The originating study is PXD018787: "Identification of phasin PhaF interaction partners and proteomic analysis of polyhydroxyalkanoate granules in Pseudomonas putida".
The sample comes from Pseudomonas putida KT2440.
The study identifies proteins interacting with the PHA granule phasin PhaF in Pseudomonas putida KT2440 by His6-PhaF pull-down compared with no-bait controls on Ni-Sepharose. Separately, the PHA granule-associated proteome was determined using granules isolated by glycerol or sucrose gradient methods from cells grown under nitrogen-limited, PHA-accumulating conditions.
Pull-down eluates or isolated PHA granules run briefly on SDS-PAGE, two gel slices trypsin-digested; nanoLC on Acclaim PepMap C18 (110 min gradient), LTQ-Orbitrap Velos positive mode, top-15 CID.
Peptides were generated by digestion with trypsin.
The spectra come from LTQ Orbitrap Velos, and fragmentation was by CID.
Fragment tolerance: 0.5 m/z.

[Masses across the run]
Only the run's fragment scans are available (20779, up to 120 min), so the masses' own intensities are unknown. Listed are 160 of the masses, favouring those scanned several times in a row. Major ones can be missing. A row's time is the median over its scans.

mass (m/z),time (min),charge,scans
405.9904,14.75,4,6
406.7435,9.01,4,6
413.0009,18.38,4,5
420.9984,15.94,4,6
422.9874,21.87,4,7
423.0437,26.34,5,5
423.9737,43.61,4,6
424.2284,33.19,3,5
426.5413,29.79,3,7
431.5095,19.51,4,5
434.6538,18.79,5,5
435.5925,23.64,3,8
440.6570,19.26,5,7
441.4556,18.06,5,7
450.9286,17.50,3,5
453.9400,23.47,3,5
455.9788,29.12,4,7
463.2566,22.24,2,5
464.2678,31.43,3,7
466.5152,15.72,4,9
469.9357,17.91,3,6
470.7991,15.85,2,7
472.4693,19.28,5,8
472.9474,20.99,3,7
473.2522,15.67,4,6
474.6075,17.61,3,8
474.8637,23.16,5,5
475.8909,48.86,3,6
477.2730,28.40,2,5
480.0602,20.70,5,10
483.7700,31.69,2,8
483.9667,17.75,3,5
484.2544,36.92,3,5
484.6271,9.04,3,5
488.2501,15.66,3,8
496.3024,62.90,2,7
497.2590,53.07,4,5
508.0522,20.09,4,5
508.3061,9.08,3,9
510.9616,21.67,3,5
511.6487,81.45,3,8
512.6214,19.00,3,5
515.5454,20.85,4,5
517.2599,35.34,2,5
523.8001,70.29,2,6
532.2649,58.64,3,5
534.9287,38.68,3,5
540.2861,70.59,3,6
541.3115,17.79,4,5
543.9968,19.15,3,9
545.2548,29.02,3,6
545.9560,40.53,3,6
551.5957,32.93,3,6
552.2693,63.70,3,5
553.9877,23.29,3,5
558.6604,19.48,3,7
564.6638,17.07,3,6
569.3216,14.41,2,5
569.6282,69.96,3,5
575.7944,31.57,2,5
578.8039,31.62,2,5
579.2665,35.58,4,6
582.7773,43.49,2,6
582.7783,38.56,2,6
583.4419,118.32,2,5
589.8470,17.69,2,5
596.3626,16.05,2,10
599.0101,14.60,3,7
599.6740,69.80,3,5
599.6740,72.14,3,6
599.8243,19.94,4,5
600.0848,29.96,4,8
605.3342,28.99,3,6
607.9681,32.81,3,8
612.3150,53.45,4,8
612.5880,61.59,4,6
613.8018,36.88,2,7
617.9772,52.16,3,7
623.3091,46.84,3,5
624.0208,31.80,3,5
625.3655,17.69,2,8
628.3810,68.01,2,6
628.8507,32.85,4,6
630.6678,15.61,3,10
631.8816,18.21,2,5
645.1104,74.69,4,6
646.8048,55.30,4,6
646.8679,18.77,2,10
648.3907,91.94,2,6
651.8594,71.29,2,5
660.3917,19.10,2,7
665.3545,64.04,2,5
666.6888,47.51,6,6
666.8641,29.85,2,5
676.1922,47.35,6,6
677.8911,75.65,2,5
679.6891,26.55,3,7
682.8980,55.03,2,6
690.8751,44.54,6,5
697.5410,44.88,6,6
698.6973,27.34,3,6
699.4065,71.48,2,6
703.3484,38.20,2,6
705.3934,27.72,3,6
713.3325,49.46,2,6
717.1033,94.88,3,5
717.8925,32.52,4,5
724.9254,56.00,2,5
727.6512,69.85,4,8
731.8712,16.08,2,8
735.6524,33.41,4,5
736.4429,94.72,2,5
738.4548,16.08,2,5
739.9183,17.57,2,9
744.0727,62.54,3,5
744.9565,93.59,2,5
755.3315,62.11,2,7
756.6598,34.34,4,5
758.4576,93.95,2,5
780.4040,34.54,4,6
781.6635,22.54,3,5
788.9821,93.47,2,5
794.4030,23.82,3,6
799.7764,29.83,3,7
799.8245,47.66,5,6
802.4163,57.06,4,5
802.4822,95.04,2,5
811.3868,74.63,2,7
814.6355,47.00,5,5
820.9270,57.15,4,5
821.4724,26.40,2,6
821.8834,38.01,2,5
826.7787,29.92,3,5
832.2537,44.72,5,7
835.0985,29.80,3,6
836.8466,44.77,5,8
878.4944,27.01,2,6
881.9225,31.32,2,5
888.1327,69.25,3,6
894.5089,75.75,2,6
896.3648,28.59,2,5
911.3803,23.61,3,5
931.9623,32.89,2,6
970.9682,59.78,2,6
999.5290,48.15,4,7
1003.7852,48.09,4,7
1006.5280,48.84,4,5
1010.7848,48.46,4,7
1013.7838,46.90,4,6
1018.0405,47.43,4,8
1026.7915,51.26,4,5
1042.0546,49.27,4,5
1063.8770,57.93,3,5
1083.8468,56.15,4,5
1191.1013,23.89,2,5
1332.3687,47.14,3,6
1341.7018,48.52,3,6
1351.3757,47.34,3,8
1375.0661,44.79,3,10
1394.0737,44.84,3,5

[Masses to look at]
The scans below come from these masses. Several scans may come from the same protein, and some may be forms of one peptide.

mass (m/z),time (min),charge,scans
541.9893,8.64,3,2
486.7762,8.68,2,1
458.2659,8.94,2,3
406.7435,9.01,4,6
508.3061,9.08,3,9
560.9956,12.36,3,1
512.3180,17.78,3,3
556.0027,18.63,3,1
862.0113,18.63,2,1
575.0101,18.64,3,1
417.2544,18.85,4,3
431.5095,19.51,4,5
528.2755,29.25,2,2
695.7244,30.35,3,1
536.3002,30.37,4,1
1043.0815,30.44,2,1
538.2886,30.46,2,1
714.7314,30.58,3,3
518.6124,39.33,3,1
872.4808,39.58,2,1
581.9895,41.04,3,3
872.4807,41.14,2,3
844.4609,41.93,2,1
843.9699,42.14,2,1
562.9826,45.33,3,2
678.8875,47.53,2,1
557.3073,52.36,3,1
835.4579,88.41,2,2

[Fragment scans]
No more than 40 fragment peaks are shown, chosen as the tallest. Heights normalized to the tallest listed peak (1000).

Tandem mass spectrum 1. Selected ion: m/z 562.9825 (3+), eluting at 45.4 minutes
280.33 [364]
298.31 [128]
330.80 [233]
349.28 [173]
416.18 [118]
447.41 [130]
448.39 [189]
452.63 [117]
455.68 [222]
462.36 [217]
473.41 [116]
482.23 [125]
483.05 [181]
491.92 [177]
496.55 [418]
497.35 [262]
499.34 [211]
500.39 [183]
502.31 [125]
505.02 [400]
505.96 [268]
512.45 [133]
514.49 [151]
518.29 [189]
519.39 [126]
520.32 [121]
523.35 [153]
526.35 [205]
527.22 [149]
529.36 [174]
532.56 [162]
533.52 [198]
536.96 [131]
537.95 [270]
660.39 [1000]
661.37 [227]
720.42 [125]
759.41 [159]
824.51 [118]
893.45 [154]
Assignments: 349.28 y3, 462.36 y4, 280.33 y5^2+, 660.39 y6, 330.80 y6^2+, 759.41 y7, 499.34 b4, 514.49 b10^2+, 482.23 b4-NH3, 661.37 y6 isotope
Peptide candidates:
- QIEKLTGASVTPISSR (prob. 90%)

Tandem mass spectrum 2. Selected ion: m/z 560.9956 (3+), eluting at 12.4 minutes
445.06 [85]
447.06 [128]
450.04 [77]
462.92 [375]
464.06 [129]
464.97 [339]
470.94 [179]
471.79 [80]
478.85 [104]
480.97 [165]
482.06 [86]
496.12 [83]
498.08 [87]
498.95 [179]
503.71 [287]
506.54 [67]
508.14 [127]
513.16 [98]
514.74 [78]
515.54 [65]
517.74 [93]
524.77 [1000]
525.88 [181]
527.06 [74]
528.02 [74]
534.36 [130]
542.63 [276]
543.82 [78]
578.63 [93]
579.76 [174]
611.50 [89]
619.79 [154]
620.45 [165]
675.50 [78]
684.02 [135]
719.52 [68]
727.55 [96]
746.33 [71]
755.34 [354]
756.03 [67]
Assignments: 727.55 y8, 619.79 y13^2+, 684.02 y14^2+, 719.52 y15^2+, 755.34 y16^2+, 464.97 b15^3+
Peptide candidates:
- TAAAKPAGK[Carbamidomethyl]TAAAKPAAK (prob. 25%)
- TAAAK[Carbamidomethyl]PAGKTAAAKPAAK (prob. 10%)
These differ only in where the modification sits.

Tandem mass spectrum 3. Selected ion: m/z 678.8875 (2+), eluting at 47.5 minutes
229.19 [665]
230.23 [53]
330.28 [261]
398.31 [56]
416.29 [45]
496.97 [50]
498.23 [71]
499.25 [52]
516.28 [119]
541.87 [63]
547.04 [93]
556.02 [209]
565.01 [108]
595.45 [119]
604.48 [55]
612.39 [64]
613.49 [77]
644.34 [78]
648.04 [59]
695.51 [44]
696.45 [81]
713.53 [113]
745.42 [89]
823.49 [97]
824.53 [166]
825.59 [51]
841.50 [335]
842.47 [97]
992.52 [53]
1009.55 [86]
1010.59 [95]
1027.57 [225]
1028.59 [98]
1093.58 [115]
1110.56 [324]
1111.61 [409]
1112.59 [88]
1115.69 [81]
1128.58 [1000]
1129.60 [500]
Assignments: 229.19 y2, 330.28 y3, 516.28 y5, 644.34 y7, 745.42 y8, 1115.69 y11, 612.39 b5, 713.53 b6, 841.50 b8, 1027.57 b10, 1128.58 b11, 565.01 b11^2+, 613.49 b12^2+, 498.23 y5-H2O, 595.45 b5-NH3, 695.51 b6-H2O, 696.45 b6-NH3, 823.49 b8-H2O, 824.53 b8-NH3, 1009.55 b10-H2O, 1010.59 b10-NH3, 1110.56 b11-H2O, 1111.61 b11-NH3, 825.59 b8-NH3 isotope, 842.47 b8 isotope, 1028.59 b10 isotope, 1112.59 b11-NH3 isotope, 1129.60 b11 isotope
Peptide candidates:
- QIEKLTGASVTPI (prob. 99%)

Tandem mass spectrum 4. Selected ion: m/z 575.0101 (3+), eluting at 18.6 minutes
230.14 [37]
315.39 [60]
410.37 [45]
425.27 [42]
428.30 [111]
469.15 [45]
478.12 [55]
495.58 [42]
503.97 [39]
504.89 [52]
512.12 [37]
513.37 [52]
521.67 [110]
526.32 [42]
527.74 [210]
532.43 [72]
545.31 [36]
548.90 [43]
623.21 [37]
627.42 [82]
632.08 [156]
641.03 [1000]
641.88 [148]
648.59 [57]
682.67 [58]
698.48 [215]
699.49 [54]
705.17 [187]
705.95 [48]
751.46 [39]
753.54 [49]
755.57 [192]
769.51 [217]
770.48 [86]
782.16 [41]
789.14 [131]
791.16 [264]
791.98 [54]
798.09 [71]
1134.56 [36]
Assignments: 428.30 y4, 627.42 y6, 698.48 y7, 769.51 y8, 641.03 y13^2+, 705.17 y14^2+, 755.57 y15^2+, 791.16 y16^2+, 527.74 y16^3+, 513.37 b11^2+, 548.90 b12^2+, 648.59 b14^2+, 753.54 b16^2+, 789.14 b17^2+, 410.37 y4-H2O, 632.08 y13-H2O^2+, 782.16 y16-H2O^2+, 425.27 b5-H2O, 521.67 y10^2+ or y16-H2O^3+, 699.49 y7 isotope, 770.48 y8 isotope
Peptide candidates:
- AAATKPAASK[Carbamidomethyl]AAAKPLAK (prob. 70%)

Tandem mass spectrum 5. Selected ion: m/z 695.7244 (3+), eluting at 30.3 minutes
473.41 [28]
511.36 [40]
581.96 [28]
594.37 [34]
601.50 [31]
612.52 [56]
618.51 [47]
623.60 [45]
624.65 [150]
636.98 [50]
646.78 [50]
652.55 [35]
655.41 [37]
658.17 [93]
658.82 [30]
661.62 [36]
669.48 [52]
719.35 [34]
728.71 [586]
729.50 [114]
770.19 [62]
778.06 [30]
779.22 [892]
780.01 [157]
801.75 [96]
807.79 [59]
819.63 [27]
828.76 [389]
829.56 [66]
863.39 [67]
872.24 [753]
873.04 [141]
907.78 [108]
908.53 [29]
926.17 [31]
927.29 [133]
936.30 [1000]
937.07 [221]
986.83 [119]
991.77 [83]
Assignments: 473.41 y5, 601.50 y6, 623.60 y13^2+, 728.71 y15^2+, 779.22 y16^2+, 828.76 y17^2+, 872.24 y18^2+, 907.78 y19^2+, 936.30 y20^2+, 624.65 y20^3+, 986.83 y21^2+, 658.17 y21^3+, 511.36 b6-H2O
Peptide candidates:
- LTGASVTPISSRAAATKPAASK (prob. 99%)

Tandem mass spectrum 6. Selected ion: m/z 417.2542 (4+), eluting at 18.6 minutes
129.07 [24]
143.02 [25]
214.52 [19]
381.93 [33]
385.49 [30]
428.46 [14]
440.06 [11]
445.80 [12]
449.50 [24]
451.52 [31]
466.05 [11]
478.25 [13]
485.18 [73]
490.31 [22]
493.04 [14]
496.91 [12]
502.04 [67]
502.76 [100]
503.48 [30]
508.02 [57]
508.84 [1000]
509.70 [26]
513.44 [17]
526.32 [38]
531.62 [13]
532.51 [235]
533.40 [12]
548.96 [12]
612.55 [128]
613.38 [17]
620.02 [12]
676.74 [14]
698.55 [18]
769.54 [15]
Assignments: 612.55 y13^2+, 451.52 y14^3+, 508.84 y16^3+, 532.51 y17^3+, 143.02 b2, 129.07 y1-H2O, 502.76 y16-H2O^3+
Peptide candidates:
- AAATKPAASKAAAKPLAK (prob. 99%)

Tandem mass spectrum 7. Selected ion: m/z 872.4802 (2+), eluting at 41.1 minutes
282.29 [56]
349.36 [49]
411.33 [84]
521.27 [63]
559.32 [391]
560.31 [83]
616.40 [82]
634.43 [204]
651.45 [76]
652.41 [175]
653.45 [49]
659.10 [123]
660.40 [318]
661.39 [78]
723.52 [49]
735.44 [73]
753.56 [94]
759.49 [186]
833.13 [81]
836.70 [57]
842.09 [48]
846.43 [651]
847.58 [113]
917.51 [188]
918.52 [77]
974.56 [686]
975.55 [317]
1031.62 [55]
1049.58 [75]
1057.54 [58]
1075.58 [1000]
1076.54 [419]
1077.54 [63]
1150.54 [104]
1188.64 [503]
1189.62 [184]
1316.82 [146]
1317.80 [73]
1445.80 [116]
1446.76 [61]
Compared with scan 1, the neutral mass is about 57.02 Da heavier. Recurring here: that scan's y3, y6 and y7.
Assignments: 349.36 y3, 559.32 y5, 660.40 y6, 759.49 y7, 846.43 y8, 917.51 y9, 974.56 y10, 1075.58 y11, 1188.64 y12, 1316.82 y13, 659.10 y13^2+, 1445.80 y14, 723.52 y14^2+, 1057.54 y11-H2O, 282.29 b2-NH3, 411.33 b3-NH3, 651.45 b5-H2O, 652.41 b5-NH3, 753.56 b6-NH3, 560.31 y5 isotope, 653.45 b5-NH3 isotope, 661.39 y6 isotope, 847.58 y8 isotope, 918.52 y9 isotope, 975.55 y10 isotope, 1076.54 y11 isotope, 1189.62 y12 isotope, 1317.80 y13 isotope, 1446.76 y14 isotope
Peptide candidates:
- [Carbamidomethyl]-QIEKLTGASVTPISSR (prob. 50%)
- QIE[Carbamidomethyl]KLTGASVTPISSR (prob. 5%)
These differ only in where the modification sits.

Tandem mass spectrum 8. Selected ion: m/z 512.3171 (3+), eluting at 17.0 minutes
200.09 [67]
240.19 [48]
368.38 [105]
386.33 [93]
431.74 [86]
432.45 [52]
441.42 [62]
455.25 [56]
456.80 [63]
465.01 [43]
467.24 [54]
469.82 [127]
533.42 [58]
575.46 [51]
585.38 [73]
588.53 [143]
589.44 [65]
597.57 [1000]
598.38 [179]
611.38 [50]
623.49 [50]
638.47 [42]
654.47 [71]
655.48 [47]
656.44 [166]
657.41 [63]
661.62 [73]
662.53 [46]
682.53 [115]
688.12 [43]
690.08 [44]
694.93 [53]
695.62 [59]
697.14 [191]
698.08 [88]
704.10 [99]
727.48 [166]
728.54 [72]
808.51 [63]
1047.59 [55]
Assignments: 386.33 y4, 585.38 y6, 656.44 y7, 727.48 y8, 456.80 y9^2+, 597.57 y12^2+, 661.62 y13^2+, 697.14 y14^2+, 623.49 b7, 808.51 b8, 575.46 b12^2+, 694.93 b15^2+, 200.09 y2-H2O, 638.47 y7-H2O, 588.53 y12-H2O^2+, 431.74 b9-NH3^2+ or b9-H2O^2+, 657.41 y7 isotope, 728.54 y8 isotope
Peptide candidates:
- AAAKPLAK[Carbamidomethyl]AAAKPAAK (prob. 90%)

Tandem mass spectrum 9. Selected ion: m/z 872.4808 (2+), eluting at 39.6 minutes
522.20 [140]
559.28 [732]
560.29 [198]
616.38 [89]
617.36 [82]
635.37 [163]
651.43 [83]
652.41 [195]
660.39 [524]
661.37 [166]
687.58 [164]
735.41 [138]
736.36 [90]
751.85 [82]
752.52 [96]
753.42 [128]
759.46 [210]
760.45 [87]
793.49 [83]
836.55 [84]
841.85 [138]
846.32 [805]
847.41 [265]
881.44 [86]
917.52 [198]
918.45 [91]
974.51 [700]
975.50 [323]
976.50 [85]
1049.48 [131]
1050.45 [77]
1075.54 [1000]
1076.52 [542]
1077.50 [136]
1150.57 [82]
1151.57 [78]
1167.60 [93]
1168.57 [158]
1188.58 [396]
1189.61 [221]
Assignments: 559.28 y5, 660.39 y6, 759.46 y7, 846.32 y8, 917.52 y9, 974.51 y10, 1075.54 y11, 1188.58 y12, 687.58 y13^2+, 751.85 y14^2+, 651.43 b5-H2O, 652.41 b5-NH3, 753.42 b6-NH3, 881.44 b8-NH3, 1167.60 b11-H2O, 1168.57 b11-NH3, 560.29 y5 isotope, 661.37 y6 isotope, 760.45 y7 isotope, 847.41 y8 isotope, 918.45 y9 isotope, 975.50 y10 isotope, 1076.52 y11 isotope, 1189.61 y12 isotope
Peptide candidates:
- QIEK[Carbamidomethyl]LTGASVTPISSR (prob. 70%)
- QIE[Carbamidomethyl]KLTGASVTPISSR (prob. 15%)
These differ only in where the modification sits.

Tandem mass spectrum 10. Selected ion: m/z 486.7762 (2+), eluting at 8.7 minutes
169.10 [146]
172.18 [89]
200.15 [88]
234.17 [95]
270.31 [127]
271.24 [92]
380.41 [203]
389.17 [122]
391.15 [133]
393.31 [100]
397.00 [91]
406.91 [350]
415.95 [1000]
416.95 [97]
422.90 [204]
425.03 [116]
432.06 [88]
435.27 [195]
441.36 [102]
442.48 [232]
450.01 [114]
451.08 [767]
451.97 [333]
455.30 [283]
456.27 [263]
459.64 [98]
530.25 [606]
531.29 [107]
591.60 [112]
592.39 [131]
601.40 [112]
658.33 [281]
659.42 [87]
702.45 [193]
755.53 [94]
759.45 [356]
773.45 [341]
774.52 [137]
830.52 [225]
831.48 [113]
Assignments: nothing assigned
Peptide candidates: no reliable match

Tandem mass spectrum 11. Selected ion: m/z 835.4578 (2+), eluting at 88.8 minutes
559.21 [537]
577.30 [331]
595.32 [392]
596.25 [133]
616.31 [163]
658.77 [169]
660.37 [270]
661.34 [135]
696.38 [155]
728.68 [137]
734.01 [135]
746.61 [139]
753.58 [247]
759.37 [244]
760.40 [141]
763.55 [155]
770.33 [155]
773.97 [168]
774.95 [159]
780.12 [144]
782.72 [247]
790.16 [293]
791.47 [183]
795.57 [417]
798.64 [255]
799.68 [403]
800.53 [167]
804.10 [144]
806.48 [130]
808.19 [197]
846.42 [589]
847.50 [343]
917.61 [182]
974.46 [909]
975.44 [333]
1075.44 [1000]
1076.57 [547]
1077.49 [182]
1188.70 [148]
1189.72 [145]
Assignments: 559.21 y5, 660.37 y6, 759.37 y7, 846.42 y8, 917.61 y9, 974.46 y10, 1075.44 y11, 1188.70 y12, 780.12 y15^2+, 595.32 b5, 696.38 b6, 577.30 b5-H2O, 806.48 b8-H2O, 596.25 b5 isotope, 661.34 y6 isotope, 760.40 y7 isotope, 847.50 y8 isotope, 975.44 y10 isotope, 1076.57 y11 isotope
Peptide candidates:
- [Gln->pyro-Glu]-QIEKLTGASVTPISSR (prob. 99%)

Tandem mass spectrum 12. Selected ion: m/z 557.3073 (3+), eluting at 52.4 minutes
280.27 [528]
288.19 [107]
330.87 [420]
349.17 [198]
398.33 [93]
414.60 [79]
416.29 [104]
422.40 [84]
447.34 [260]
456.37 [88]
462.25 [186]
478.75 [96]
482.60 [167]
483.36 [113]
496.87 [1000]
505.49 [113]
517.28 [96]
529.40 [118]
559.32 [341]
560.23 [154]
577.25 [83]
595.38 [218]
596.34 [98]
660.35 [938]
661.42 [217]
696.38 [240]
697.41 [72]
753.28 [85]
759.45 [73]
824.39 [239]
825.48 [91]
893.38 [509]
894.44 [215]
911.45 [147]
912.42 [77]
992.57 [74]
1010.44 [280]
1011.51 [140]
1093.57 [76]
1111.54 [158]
Same neutral mass as scan 11, at another charge, but 36 min earlier. Shared peaks include scan 11's b6, y5, y6 and y7.
Assignments: 349.17 y3, 462.25 y4, 559.32 y5, 280.27 y5^2+, 660.35 y6, 330.87 y6^2+, 759.45 y7, 482.60 y14^3+, 696.38 b6, 753.28 b7, 824.39 b8, 911.45 b9, 456.37 b9^2+, 1010.44 b10, 1111.54 b11, 414.60 y8-H2O^2+, 478.75 y10-H2O^2+, 529.40 y11-H2O^2+, 577.25 b5-H2O, 447.34 b9-H2O^2+, 992.57 b10-H2O, 496.87 b10-H2O^2+, 1093.57 b11-H2O, 560.23 y5 isotope, 697.41 b6 isotope, 825.48 b8 isotope, 912.42 b9 isotope, 1011.51 b10 isotope
Peptide candidates:
- [Gln->pyro-Glu]-QIEKLTGASVTPISSR (prob. 99%)

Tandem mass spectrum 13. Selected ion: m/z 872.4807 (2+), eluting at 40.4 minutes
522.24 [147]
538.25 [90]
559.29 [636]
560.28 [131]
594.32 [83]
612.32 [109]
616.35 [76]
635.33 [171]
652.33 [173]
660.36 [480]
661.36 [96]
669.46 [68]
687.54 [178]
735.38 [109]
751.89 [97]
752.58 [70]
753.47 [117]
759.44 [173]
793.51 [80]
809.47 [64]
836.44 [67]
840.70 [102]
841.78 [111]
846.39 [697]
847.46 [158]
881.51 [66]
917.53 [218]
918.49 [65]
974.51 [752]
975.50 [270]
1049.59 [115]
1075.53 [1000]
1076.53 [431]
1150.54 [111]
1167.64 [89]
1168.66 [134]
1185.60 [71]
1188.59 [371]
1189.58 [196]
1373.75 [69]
Compared with scan 11, this peptide measures about 74.05 Da heavier. Shared peaks include scan 11's y5, y6, y7, y8, y9, y10, y11 and y12. Shifted by that mass: scan 11's b5 to 669.46.
Assignments: 559.29 y5, 660.36 y6, 759.44 y7, 846.39 y8, 917.53 y9, 974.51 y10, 1075.53 y11, 1188.59 y12, 1373.75 y13, 687.54 y13^2+, 751.89 y14^2+, 669.46 b5, 1185.60 b11, 538.25 b4-H2O, 652.33 b5-NH3, 753.47 b6-NH3, 809.47 b7-H2O, 881.51 b8-NH3, 1167.64 b11-H2O, 1168.66 b11-NH3, 560.28 y5 isotope, 661.36 y6 isotope, 847.46 y8 isotope, 918.49 y9 isotope, 975.50 y10 isotope, 1076.53 y11 isotope, 1189.58 y12 isotope
Peptide candidates:
- QIEK[Carbamidomethyl]LTGASVTPISSR (prob. 85%)

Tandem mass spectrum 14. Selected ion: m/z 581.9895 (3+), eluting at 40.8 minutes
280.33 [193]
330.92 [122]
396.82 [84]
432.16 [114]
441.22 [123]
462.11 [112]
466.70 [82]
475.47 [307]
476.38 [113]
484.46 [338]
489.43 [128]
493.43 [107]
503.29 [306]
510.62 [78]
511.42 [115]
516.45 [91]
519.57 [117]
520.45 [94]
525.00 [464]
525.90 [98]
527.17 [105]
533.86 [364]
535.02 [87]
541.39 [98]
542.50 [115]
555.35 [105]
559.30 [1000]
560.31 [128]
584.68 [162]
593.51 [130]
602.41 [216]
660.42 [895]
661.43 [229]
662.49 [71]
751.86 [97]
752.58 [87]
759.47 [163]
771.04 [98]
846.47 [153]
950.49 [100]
Assignments: 559.30 y5, 280.33 y5^2+, 660.42 y6, 330.92 y6^2+, 759.47 y7, 846.47 y8, 751.86 y14^2+, 493.43 b9^2+, 593.51 b11^2+, 484.46 b9-H2O^2+, 533.86 b10-H2O^2+, 560.31 y5 isotope, 661.43 y6 isotope
Peptide candidates:
- QIE[Carbamidomethyl]KLTGASVTPISSR (prob. 15%)
- QIEK[Carbamidomethyl]LTGASVTPISSR (prob. 15%)
- [Carbamidomethyl]-QIEKLTGASVTPISSR (prob. 10%)
These differ only in where the modification sits.

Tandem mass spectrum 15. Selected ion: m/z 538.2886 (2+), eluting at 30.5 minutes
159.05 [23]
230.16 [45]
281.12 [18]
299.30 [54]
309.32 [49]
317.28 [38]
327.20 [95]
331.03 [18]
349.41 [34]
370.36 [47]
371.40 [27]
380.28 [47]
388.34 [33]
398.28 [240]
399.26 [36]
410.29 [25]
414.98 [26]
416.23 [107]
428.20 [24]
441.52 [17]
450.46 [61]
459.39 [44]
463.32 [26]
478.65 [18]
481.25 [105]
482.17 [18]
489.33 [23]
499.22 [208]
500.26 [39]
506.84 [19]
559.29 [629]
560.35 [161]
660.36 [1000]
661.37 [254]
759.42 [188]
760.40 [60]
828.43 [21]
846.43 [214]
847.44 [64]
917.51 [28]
Compared with scan 13, the neutral mass is about 668.38 Da lighter. Shared peaks include scan 13's y5, y6, y7, y8 and y9.
Assignments: 559.29 y5, 660.36 y6, 759.42 y7, 380.28 y7^2+, 846.43 y8, 917.51 y9, 459.39 y9^2+, 159.05 b2, 230.16 b3, 317.28 b4, 416.23 b5, 828.43 y8-H2O, 398.28 b5-H2O, 499.22 b6-H2O, 489.33 a6, 399.26 b5-H2O isotope, 560.35 y5 isotope, 661.37 y6 isotope, 760.40 y7 isotope, 847.44 y8 isotope
Peptide candidates:
- TGASVTPISSR (prob. 99%)

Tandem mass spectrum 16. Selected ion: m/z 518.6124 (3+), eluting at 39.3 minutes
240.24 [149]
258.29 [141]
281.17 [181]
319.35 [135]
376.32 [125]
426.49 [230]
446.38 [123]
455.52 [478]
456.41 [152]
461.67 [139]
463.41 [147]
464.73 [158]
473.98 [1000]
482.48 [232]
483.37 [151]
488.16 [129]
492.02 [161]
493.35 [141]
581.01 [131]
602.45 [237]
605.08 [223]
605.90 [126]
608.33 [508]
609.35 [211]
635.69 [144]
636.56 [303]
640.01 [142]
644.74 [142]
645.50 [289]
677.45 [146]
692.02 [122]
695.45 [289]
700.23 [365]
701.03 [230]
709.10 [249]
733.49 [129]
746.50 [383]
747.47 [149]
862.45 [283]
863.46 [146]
Assignments: 645.50 y5, 746.50 y6, 473.98 y8^2+, 581.01 y10^2+, 709.10 y12^2+, 493.35 b4, 608.33 b5, 695.45 b6, 455.52 b8^2+, 640.01 b11^2+, 258.29 y2-H2O, 376.32 b3-H2O, 609.35 b5 isotope, 747.47 y6 isotope
Peptide candidates:
- HQQVDSLTKQIEK (prob. 99%)

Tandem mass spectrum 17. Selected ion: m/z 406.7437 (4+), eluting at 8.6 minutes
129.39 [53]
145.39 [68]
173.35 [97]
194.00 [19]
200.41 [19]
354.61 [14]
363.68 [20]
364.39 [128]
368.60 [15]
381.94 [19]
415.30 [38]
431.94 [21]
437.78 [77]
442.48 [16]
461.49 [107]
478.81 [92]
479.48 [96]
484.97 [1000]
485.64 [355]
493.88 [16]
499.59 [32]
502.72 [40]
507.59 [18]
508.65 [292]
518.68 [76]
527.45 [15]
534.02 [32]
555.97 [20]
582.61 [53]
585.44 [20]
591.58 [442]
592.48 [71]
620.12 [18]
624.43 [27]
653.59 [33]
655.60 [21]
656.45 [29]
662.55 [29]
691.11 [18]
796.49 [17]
Assignments: 656.45 y7, 364.39 y8^2+, 478.81 y10^2+, 591.58 y13^2+, 655.60 y14^2+, 508.65 y17^3+, 173.35 b2, 796.49 b9, 484.97 b11^2+ or y16^3+
Peptide candidates:
- TAAAKPAGKTAAAKPAAK (prob. 99%)

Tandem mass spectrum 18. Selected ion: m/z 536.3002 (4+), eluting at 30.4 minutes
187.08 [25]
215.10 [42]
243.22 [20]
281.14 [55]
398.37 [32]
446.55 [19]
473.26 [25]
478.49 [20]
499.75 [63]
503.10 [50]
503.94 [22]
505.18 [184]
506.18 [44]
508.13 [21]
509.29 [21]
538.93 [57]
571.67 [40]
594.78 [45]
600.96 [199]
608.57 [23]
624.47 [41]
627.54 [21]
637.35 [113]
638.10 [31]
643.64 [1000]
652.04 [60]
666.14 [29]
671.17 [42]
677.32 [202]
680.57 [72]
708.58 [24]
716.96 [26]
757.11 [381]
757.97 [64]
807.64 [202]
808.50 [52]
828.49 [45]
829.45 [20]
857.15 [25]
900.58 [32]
Compared with scan 5, the neutral mass is about 57.02 Da heavier. The peaks in common include scan 5's y5. Moved by the same mass, divided by the ion's charge: scan 5's y13^2+ to 652.04, y15^2+ to 757.11, y16^2+ to 807.64, y17^2+ to 857.15, y18^2+ to 900.58.
Assignments: 473.26 y5, 608.57 y12^2+, 652.04 y13^2+, 708.58 y14^2+, 757.11 y15^2+, 505.18 y15^3+, 807.64 y16^2+, 857.15 y17^2+, 900.58 y18^2+, 600.96 y18^3+, 643.64 y20^3+, 677.32 y21^3+, 215.10 b2, 637.35 b20^3+, 187.08 a2
Peptide candidates:
- LTGASVTPISSRAAATK[Carbamidomethyl]PAASK (prob. 60%)

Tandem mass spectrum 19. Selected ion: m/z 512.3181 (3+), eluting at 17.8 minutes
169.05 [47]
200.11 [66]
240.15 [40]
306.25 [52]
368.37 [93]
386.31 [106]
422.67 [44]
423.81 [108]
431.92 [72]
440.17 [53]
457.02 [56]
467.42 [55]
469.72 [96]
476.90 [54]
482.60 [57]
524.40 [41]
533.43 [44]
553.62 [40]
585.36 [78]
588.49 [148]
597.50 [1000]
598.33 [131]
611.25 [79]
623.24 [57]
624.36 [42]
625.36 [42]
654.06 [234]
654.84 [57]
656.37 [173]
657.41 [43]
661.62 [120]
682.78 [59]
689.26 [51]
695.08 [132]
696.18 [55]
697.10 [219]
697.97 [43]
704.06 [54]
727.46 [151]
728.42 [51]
The same precursor as scan 8. Shared peaks include that scan's y4, y6, y7, y8, y9^2+, y12^2+, y13^2+ and y14^2+.
Assignments: 386.31 y4, 585.36 y6, 656.37 y7, 727.46 y8, 457.02 y9^2+, 597.50 y12^2+, 661.62 y13^2+, 697.10 y14^2+, 695.08 b15^2+, 200.11 y2-H2O, 524.40 a6, 657.41 y7 isotope, 728.42 y8 isotope
Peptide candidates:
- AAAKPLAK[Carbamidomethyl]AAAKPAAK (prob. 85%)

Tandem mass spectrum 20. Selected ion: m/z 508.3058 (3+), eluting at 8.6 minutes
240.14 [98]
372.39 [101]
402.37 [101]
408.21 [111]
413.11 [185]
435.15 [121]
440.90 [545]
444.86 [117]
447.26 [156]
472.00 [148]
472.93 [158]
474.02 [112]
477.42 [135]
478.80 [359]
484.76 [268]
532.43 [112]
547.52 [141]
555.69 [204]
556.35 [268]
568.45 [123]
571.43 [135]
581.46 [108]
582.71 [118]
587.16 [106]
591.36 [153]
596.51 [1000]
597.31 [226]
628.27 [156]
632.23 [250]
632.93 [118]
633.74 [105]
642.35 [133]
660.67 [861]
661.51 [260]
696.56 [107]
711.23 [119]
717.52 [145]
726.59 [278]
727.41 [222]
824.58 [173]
Assignments: 372.39 y4, 571.43 y6, 642.35 y7, 408.21 y9^2+, 472.00 y10^2+, 591.36 y13^2+, 726.59 y16^2+, 581.46 b7, 660.67 b15^2+, 440.90 b15^3+, 478.80 y16-H2O^3+
Peptide candidates:
- AAAKPAAKTAAAKPAGK (prob. 99%)

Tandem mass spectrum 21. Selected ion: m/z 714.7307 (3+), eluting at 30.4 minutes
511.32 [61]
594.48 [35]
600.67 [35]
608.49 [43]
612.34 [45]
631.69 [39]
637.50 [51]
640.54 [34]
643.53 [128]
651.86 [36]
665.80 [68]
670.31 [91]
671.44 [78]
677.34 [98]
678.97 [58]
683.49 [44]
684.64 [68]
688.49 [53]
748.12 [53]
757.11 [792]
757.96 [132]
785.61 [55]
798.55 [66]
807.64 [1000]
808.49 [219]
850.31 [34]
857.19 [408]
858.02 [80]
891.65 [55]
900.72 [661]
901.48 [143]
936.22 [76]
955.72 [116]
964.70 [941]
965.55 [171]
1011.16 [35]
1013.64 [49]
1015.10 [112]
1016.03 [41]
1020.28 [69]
Assignments: 608.49 y12^2+, 651.86 y13^2+, 757.11 y15^2+, 807.64 y16^2+, 857.19 y17^2+, 900.72 y18^2+, 936.22 y19^2+, 964.70 y20^2+, 1015.10 y21^2+, 677.34 y21^3+, 511.32 b6-H2O, 643.53 y20^3+ or y13-NH3^2+
Peptide candidates:
- LTGASVTPISSRAAATK[Carbamidomethyl]PAASK (prob. 30%)

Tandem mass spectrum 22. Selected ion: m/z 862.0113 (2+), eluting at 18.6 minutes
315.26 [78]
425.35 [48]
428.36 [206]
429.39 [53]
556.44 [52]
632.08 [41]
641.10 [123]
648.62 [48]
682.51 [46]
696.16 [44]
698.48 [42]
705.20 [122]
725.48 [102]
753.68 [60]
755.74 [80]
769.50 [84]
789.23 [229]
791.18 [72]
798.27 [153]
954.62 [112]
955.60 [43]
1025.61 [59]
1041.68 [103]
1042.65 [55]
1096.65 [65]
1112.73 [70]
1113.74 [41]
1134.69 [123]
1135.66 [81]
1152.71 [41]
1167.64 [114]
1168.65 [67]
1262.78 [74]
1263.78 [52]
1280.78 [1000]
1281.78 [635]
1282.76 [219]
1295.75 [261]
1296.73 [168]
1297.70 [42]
Assignments: 428.36 y4, 556.44 y5, 698.48 y7, 1041.68 y10, 1112.73 y11, 1280.78 y13, 641.10 y13^2+, 705.20 y14^2+, 755.74 y15^2+, 791.18 y16^2+, 315.26 b4, 682.51 b8, 1025.61 b11, 1096.65 b12, 1167.64 b13, 1295.75 b14, 789.23 b17^2+, 1262.78 y13-H2O, 632.08 y13-H2O^2+, 425.35 b5-H2O, 769.50 y8 or b9, 954.62 y9 or b10, 429.39 y4 isotope, 1042.65 y10 isotope, 1113.74 y11 isotope, 1168.65 b13 isotope, 1281.78 y13 isotope, 1296.73 b14 isotope
Peptide candidates:
- AAATKPAASK[Carbamidomethyl]AAAKPLAK (prob. 75%)

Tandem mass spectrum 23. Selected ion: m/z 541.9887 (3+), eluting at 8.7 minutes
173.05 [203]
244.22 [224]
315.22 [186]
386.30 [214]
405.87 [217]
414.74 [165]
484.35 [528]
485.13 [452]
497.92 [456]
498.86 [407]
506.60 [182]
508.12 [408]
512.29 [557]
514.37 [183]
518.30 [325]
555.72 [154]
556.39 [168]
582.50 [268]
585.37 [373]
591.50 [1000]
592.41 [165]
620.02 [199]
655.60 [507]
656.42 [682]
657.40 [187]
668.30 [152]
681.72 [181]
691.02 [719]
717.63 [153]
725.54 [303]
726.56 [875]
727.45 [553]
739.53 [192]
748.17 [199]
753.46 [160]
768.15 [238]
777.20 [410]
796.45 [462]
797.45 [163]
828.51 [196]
The same neutral mass as scan 17, at another charge and at about the same time. Shared peaks include scan 17's b2, b9, y7, y13^2+ and y14^2+.
Assignments: 386.30 y4, 514.37 y5, 585.37 y6, 656.42 y7, 727.45 y8, 828.51 y9, 414.74 y9^2+, 591.50 y13^2+, 655.60 y14^2+, 691.02 y15^2+, 726.56 y16^2+, 173.05 b2, 244.22 b3, 315.22 b4, 796.45 b9, 555.72 b13^2+, 620.02 b14^2+, 739.53 b17^2+, 405.87 y9-H2O^2+, 582.50 y13-H2O^2+, 717.63 y16-H2O^2+, 668.30 b8 or b15^2+, 657.40 y7 isotope, 797.45 b9 isotope
Peptide candidates:
- TAAAKPAGKTAAAKPAAK (prob. 99%)

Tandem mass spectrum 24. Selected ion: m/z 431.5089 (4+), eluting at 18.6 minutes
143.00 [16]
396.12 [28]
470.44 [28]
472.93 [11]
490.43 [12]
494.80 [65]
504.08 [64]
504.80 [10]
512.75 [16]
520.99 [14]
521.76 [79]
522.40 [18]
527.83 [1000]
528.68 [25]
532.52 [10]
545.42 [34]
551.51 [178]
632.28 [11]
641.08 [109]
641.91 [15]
Assignments: 641.08 y13^2+, 470.44 y14^3+, 527.83 y16^3+, 551.51 y17^3+
Peptide candidates:
- AAATKPAASK[Carbamidomethyl]AAAKPLAK (prob. 15%)
- AAATKPAASKAAAK[Carbamidomethyl]PLAK (prob. 15%)
These differ only in where the modification sits.

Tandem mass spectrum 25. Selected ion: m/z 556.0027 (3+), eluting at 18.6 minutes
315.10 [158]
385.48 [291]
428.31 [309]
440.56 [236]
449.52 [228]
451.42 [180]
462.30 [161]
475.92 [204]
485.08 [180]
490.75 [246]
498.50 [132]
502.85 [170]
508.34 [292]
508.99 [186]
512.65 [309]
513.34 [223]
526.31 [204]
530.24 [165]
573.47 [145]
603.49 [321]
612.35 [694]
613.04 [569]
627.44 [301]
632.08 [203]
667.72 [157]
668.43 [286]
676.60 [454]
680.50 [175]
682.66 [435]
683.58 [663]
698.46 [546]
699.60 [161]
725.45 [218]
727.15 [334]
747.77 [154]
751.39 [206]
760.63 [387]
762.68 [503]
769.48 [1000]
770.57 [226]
Assignments: 428.31 y4, 627.44 y6, 698.46 y7, 612.35 y13^2+, 676.60 y14^2+, 727.15 y15^2+, 762.68 y16^2+, 508.99 y16^3+, 315.10 b4, 668.43 b15^2+, 760.63 b17^2+, 680.50 y7-H2O, 475.92 b11-H2O^2+, 385.48 b9^2+ or y8^2+, 449.52 y9^2+ or b10^2+, 485.08 b11^2+ or y15^3+, 769.48 y8 or b9, 699.60 y7 isotope
Peptide candidates:
- AAATKPAASKAAAKPLAK (prob. 99%)

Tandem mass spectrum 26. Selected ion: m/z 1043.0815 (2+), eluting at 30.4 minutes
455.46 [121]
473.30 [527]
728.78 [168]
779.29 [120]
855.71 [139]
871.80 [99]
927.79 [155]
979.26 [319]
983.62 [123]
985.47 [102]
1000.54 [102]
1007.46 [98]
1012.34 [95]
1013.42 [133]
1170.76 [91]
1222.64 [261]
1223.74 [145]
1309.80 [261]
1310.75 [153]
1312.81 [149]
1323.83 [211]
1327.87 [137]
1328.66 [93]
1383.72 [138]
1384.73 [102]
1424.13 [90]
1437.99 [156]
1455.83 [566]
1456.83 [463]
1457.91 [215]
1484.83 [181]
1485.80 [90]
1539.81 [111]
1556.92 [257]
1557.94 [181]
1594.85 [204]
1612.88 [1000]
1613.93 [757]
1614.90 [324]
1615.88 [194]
The same neutral mass as scan 5, at another charge and at about the same time. Shared peaks include that scan's y5, y15^2+ and y16^2+.
Assignments: 473.30 y5, 1455.83 y15, 728.78 y15^2+, 1556.92 y16, 779.29 y16^2+, 1170.76 b12, 1312.81 b14, 1383.72 b15, 1484.83 b16, 1612.88 b17, 855.71 b18^2+, 1539.81 y16-NH3, 1594.85 b17-H2O, 1384.73 b15 isotope, 1456.83 y15 isotope, 1485.80 b16 isotope, 1557.94 y16 isotope, 1613.93 b17 isotope
Peptide candidates:
- LTGASVTPISSRAAATKPAASK (prob. 90%)

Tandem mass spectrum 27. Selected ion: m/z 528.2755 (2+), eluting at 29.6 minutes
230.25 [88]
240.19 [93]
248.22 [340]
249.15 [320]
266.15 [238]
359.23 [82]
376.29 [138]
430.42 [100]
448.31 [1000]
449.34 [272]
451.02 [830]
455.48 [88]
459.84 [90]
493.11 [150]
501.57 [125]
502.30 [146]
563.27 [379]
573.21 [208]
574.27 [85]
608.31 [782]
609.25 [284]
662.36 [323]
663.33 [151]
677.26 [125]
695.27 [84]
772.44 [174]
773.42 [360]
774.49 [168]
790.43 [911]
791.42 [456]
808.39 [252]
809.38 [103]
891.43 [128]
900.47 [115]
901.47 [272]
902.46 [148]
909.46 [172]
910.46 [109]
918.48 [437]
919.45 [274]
Against scan 16, the neutral mass is about 498.28 Da lighter. Shared peaks include that scan's b4, b5 and b6. Moved by the same mass, divided by the ion's charge: scan 16's y6 to 248.22 (y2 here), y12^2+ to 459.84 (y8^2+ here).
Assignments: 248.22 y2, 448.31 y4, 563.27 y5, 662.36 y6, 790.43 y7, 918.48 y8, 459.84 y8^2+, 266.15 b2, 493.11 b4, 608.31 b5, 695.27 b6, 808.39 b7, 909.46 b8, 230.25 y2-H2O, 772.44 y7-H2O, 773.42 y7-NH3, 900.47 y8-H2O, 901.47 y8-NH3, 677.26 b6-H2O, 891.43 b8-H2O, 449.34 y4 isotope, 609.25 b5 isotope, 663.33 y6 isotope, 774.49 y7-NH3 isotope, 791.42 y7 isotope, 809.38 b7 isotope, 902.46 y8-NH3 isotope, 910.46 b8 isotope, 919.45 y8 isotope
Peptide candidates:
- HQQVDSLTK (prob. 99%)

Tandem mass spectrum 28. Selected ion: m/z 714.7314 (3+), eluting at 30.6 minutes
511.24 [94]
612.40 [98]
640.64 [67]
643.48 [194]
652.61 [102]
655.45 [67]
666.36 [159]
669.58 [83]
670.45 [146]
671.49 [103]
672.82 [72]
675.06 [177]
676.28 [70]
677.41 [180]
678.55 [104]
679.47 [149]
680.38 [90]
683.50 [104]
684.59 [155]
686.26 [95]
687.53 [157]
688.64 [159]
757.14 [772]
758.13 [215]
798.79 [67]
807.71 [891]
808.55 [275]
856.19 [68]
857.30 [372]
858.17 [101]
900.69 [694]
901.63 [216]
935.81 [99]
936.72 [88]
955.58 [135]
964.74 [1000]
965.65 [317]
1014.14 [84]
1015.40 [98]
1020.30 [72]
Assignments: 757.14 y15^2+, 807.71 y16^2+, 857.30 y17^2+, 900.69 y18^2+, 964.74 y20^2+, 1015.40 y21^2+, 511.24 b6-H2O, 683.50 b15-H2O^2+, 612.40 b7-H2O or b13-H2O^2+
Peptide candidates:
- LTGASVTPISSRAAATK[Carbamidomethyl]PAASK (prob. 30%)

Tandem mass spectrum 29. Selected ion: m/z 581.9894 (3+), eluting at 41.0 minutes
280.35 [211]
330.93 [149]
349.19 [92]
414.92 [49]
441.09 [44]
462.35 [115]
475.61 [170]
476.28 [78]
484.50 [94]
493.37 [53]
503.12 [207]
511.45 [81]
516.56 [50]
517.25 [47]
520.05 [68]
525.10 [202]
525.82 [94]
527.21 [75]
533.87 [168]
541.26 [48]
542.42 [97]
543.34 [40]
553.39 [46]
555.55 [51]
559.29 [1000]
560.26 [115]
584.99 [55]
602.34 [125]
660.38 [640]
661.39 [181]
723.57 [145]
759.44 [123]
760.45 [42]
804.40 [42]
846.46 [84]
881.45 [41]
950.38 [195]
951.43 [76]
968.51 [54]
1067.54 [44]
Assignments: 349.19 y3, 462.35 y4, 559.29 y5, 280.35 y5^2+, 660.38 y6, 330.93 y6^2+, 759.44 y7, 846.46 y8, 723.57 y14^2+, 493.37 b9^2+, 541.26 y5-H2O, 881.45 b8-NH3, 968.51 b9-NH3, 484.50 b9-H2O^2+, 1067.54 b10-NH3, 533.87 b10-H2O^2+, 560.26 y5 isotope, 661.39 y6 isotope, 760.45 y7 isotope
Peptide candidates:
- [Carbamidomethyl]-QIEKLTGASVTPISSR (prob. 30%)

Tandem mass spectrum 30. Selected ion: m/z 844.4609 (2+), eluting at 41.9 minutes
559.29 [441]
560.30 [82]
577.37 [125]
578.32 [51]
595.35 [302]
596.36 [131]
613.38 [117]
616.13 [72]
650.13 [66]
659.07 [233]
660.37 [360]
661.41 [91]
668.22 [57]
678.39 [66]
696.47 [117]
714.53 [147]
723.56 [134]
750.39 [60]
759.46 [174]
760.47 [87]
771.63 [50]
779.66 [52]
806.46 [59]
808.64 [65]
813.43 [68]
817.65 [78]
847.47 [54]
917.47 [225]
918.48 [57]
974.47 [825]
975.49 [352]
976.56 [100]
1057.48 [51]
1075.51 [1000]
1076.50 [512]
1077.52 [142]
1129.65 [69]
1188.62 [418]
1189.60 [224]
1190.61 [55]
Compared with scan 13, the neutral mass is about 56.04 Da lighter. Recurring here: that scan's y5, y6, y7, y9, y10, y11 and y12. Shifted by that mass, divided by the ion's charge: that scan's b5 to 613.38, b11 to 1129.65, y13^2+ to 659.07, y14^2+ to 723.56.
Assignments: 559.29 y5, 660.37 y6, 759.46 y7, 917.47 y9, 974.47 y10, 1075.51 y11, 1188.62 y12, 659.07 y13^2+, 723.56 y14^2+, 613.38 b5, 1129.65 b11, 1057.48 y11-H2O, 696.47 b6-H2O, 714.53 b6 or y14-H2O^2+, 560.30 y5 isotope, 661.41 y6 isotope, 760.47 y7 isotope, 918.48 y9 isotope, 975.49 y10 isotope, 1076.50 y11 isotope, 1189.60 y12 isotope
Peptide candidates:
- Q[Deamidated]IEKLTGASVTPISSR (prob. 98%)

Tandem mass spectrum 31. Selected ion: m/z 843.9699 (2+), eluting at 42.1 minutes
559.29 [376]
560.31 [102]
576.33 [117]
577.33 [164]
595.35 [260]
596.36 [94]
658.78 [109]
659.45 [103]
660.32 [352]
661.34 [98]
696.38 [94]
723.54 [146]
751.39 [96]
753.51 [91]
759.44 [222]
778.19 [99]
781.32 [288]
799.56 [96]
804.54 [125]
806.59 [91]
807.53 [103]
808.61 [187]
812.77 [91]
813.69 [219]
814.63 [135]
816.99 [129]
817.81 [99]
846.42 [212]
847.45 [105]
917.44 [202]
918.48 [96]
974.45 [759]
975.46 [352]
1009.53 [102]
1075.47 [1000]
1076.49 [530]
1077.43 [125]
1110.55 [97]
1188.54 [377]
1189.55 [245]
Compared with scan 13, this peptide measures about 57.02 Da lighter. Recurring here: scan 13's y5, y6, y7, y8, y9, y10, y11 and y12. Shifted by that mass, divided by the ion's charge: scan 13's y13^2+ to 658.78, y14^2+ to 723.54.
Assignments: 559.29 y5, 660.32 y6, 759.44 y7, 846.42 y8, 917.44 y9, 974.45 y10, 1075.47 y11, 1188.54 y12, 658.78 y13^2+, 723.54 y14^2+, 696.38 b6-NH3, 1009.53 b10-H2O, 1110.55 b11-H2O, 560.31 y5 isotope, 661.34 y6 isotope, 847.45 y8 isotope, 918.48 y9 isotope, 975.46 y10 isotope, 1076.49 y11 isotope, 1189.55 y12 isotope
Peptide candidates:
- QIEKLTGASVTPISSR (prob. 99%)

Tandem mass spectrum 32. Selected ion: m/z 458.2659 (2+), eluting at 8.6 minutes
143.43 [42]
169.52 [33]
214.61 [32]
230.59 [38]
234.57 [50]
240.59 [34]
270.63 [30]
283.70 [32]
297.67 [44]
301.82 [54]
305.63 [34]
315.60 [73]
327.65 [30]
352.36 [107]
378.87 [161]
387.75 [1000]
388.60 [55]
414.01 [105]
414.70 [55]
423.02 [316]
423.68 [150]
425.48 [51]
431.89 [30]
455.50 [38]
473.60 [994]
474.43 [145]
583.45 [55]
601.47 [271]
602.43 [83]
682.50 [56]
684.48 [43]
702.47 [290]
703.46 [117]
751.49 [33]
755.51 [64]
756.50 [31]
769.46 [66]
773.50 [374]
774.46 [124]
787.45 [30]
Assignments: 473.60 y5, 601.47 y6, 702.47 y7, 773.50 y8, 423.02 y9^2+, 682.50 b8, 769.46 b9, 455.50 y5-H2O, 684.48 y7-H2O, 755.51 y8-H2O, 414.01 y9-H2O^2+, 425.48 b5-H2O, 751.49 b9-H2O, 474.43 y5 isotope, 602.43 y6 isotope, 703.46 y7 isotope, 774.46 y8 isotope
Peptide candidates:
- AAATKPAASK (prob. 99%)

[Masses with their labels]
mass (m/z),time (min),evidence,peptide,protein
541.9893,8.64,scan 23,TAAAKPAGKTAAAKPAAK,Polyhydroxyalkanoate granule-associated protein GA2 (Q88D21)
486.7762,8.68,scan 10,unassigned,-
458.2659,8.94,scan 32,AAATKPAASK,Polyhydroxyalkanoate granule-associated protein GA2 (Q88D21)
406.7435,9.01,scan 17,TAAAKPAGKTAAAKPAAK,Polyhydroxyalkanoate granule-associated protein GA2 (Q88D21)
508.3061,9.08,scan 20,AAAKPAAKTAAAKPAGK,Polyhydroxyalkanoate granule-associated protein GA2 (Q88D21)
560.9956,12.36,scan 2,TAAAKPAGK[Carbamidomethyl]TAAAKPAAK (only a guess),"Polyhydroxyalkanoate granule-associated protein GA2 (Q88D21), if the peptide is right"
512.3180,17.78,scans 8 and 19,AAAKPLAK[Carbamidomethyl]AAAKPAAK,Polyhydroxyalkanoate granule-associated protein GA2 (Q88D21)
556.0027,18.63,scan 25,AAATKPAASKAAAKPLAK,Polyhydroxyalkanoate granule-associated protein GA2 (Q88D21)
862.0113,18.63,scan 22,AAATKPAASK[Carbamidomethyl]AAAKPLAK (uncertain),"Polyhydroxyalkanoate granule-associated protein GA2 (Q88D21), if the peptide is right"
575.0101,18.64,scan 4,AAATKPAASK[Carbamidomethyl]AAAKPLAK (uncertain),"Polyhydroxyalkanoate granule-associated protein GA2 (Q88D21), if the peptide is right"
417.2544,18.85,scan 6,AAATKPAASKAAAKPLAK,Polyhydroxyalkanoate granule-associated protein GA2 (Q88D21)
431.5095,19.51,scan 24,AAATKPAASK[Carbamidomethyl]AAAKPLAK (only a guess),"Polyhydroxyalkanoate granule-associated protein GA2 (Q88D21), if the peptide is right"
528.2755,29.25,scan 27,HQQVDSLTK,Polyhydroxyalkanoate granule-associated protein GA2 (Q88D21)
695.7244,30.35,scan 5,LTGASVTPISSRAAATKPAASK,Polyhydroxyalkanoate granule-associated protein GA2 (Q88D21)
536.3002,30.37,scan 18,LTGASVTPISSRAAATK[Carbamidomethyl]PAASK (uncertain),"Polyhydroxyalkanoate granule-associated protein GA2 (Q88D21), if the peptide is right"
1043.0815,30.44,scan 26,LTGASVTPISSRAAATKPAASK,Polyhydroxyalkanoate granule-associated protein GA2 (Q88D21)
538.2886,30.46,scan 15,TGASVTPISSR,Polyhydroxyalkanoate granule-associated protein GA2 (Q88D21)
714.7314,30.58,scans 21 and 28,LTGASVTPISSRAAATK[Carbamidomethyl]PAASK (only a guess),"Polyhydroxyalkanoate granule-associated protein GA2 (Q88D21), if the peptide is right"
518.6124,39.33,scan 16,HQQVDSLTKQIEK,Polyhydroxyalkanoate granule-associated protein GA2 (Q88D21)
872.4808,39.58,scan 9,QIEK[Carbamidomethyl]LTGASVTPISSR (site uncertain),Polyhydroxyalkanoate granule-associated protein GA2 (Q88D21)
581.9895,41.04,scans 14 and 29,[Carbamidomethyl]-QIEKLTGASVTPISSR (only a guess),"Polyhydroxyalkanoate granule-associated protein GA2 (Q88D21), if the peptide is right"
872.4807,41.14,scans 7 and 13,QIEK[Carbamidomethyl]LTGASVTPISSR,Polyhydroxyalkanoate granule-associated protein GA2 (Q88D21)
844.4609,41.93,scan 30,Q[Deamidated]IEKLTGASVTPISSR,Polyhydroxyalkanoate granule-associated protein GA2 (Q88D21)
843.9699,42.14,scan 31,QIEKLTGASVTPISSR,Polyhydroxyalkanoate granule-associated protein GA2 (Q88D21)
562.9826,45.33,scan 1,QIEKLTGASVTPISSR,Polyhydroxyalkanoate granule-associated protein GA2 (Q88D21)
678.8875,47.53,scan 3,QIEKLTGASVTPI,Polyhydroxyalkanoate granule-associated protein GA2 (Q88D21)
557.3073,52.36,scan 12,[Gln->pyro-Glu]-QIEKLTGASVTPISSR,Polyhydroxyalkanoate granule-associated protein GA2 (Q88D21)
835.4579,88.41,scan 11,[Gln->pyro-Glu]-QIEKLTGASVTPISSR,Polyhydroxyalkanoate granule-associated protein GA2 (Q88D21)

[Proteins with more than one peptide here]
- Scans 1, 3, 5, 6, 8, 9, 11, 12, 13, 15, 16, 17, 19, 20, 23, 25, 26, 27, 30, 31 and 32: 11 peptides of Polyhydroxyalkanoate granule-associated protein GA2 (PP_5007, Q88D21). These scans cover residues 118-186 of its 261 residues. Scans 2, 4, 7, 14, 18, 21, 22, 24, 28 and 29 may belong here too.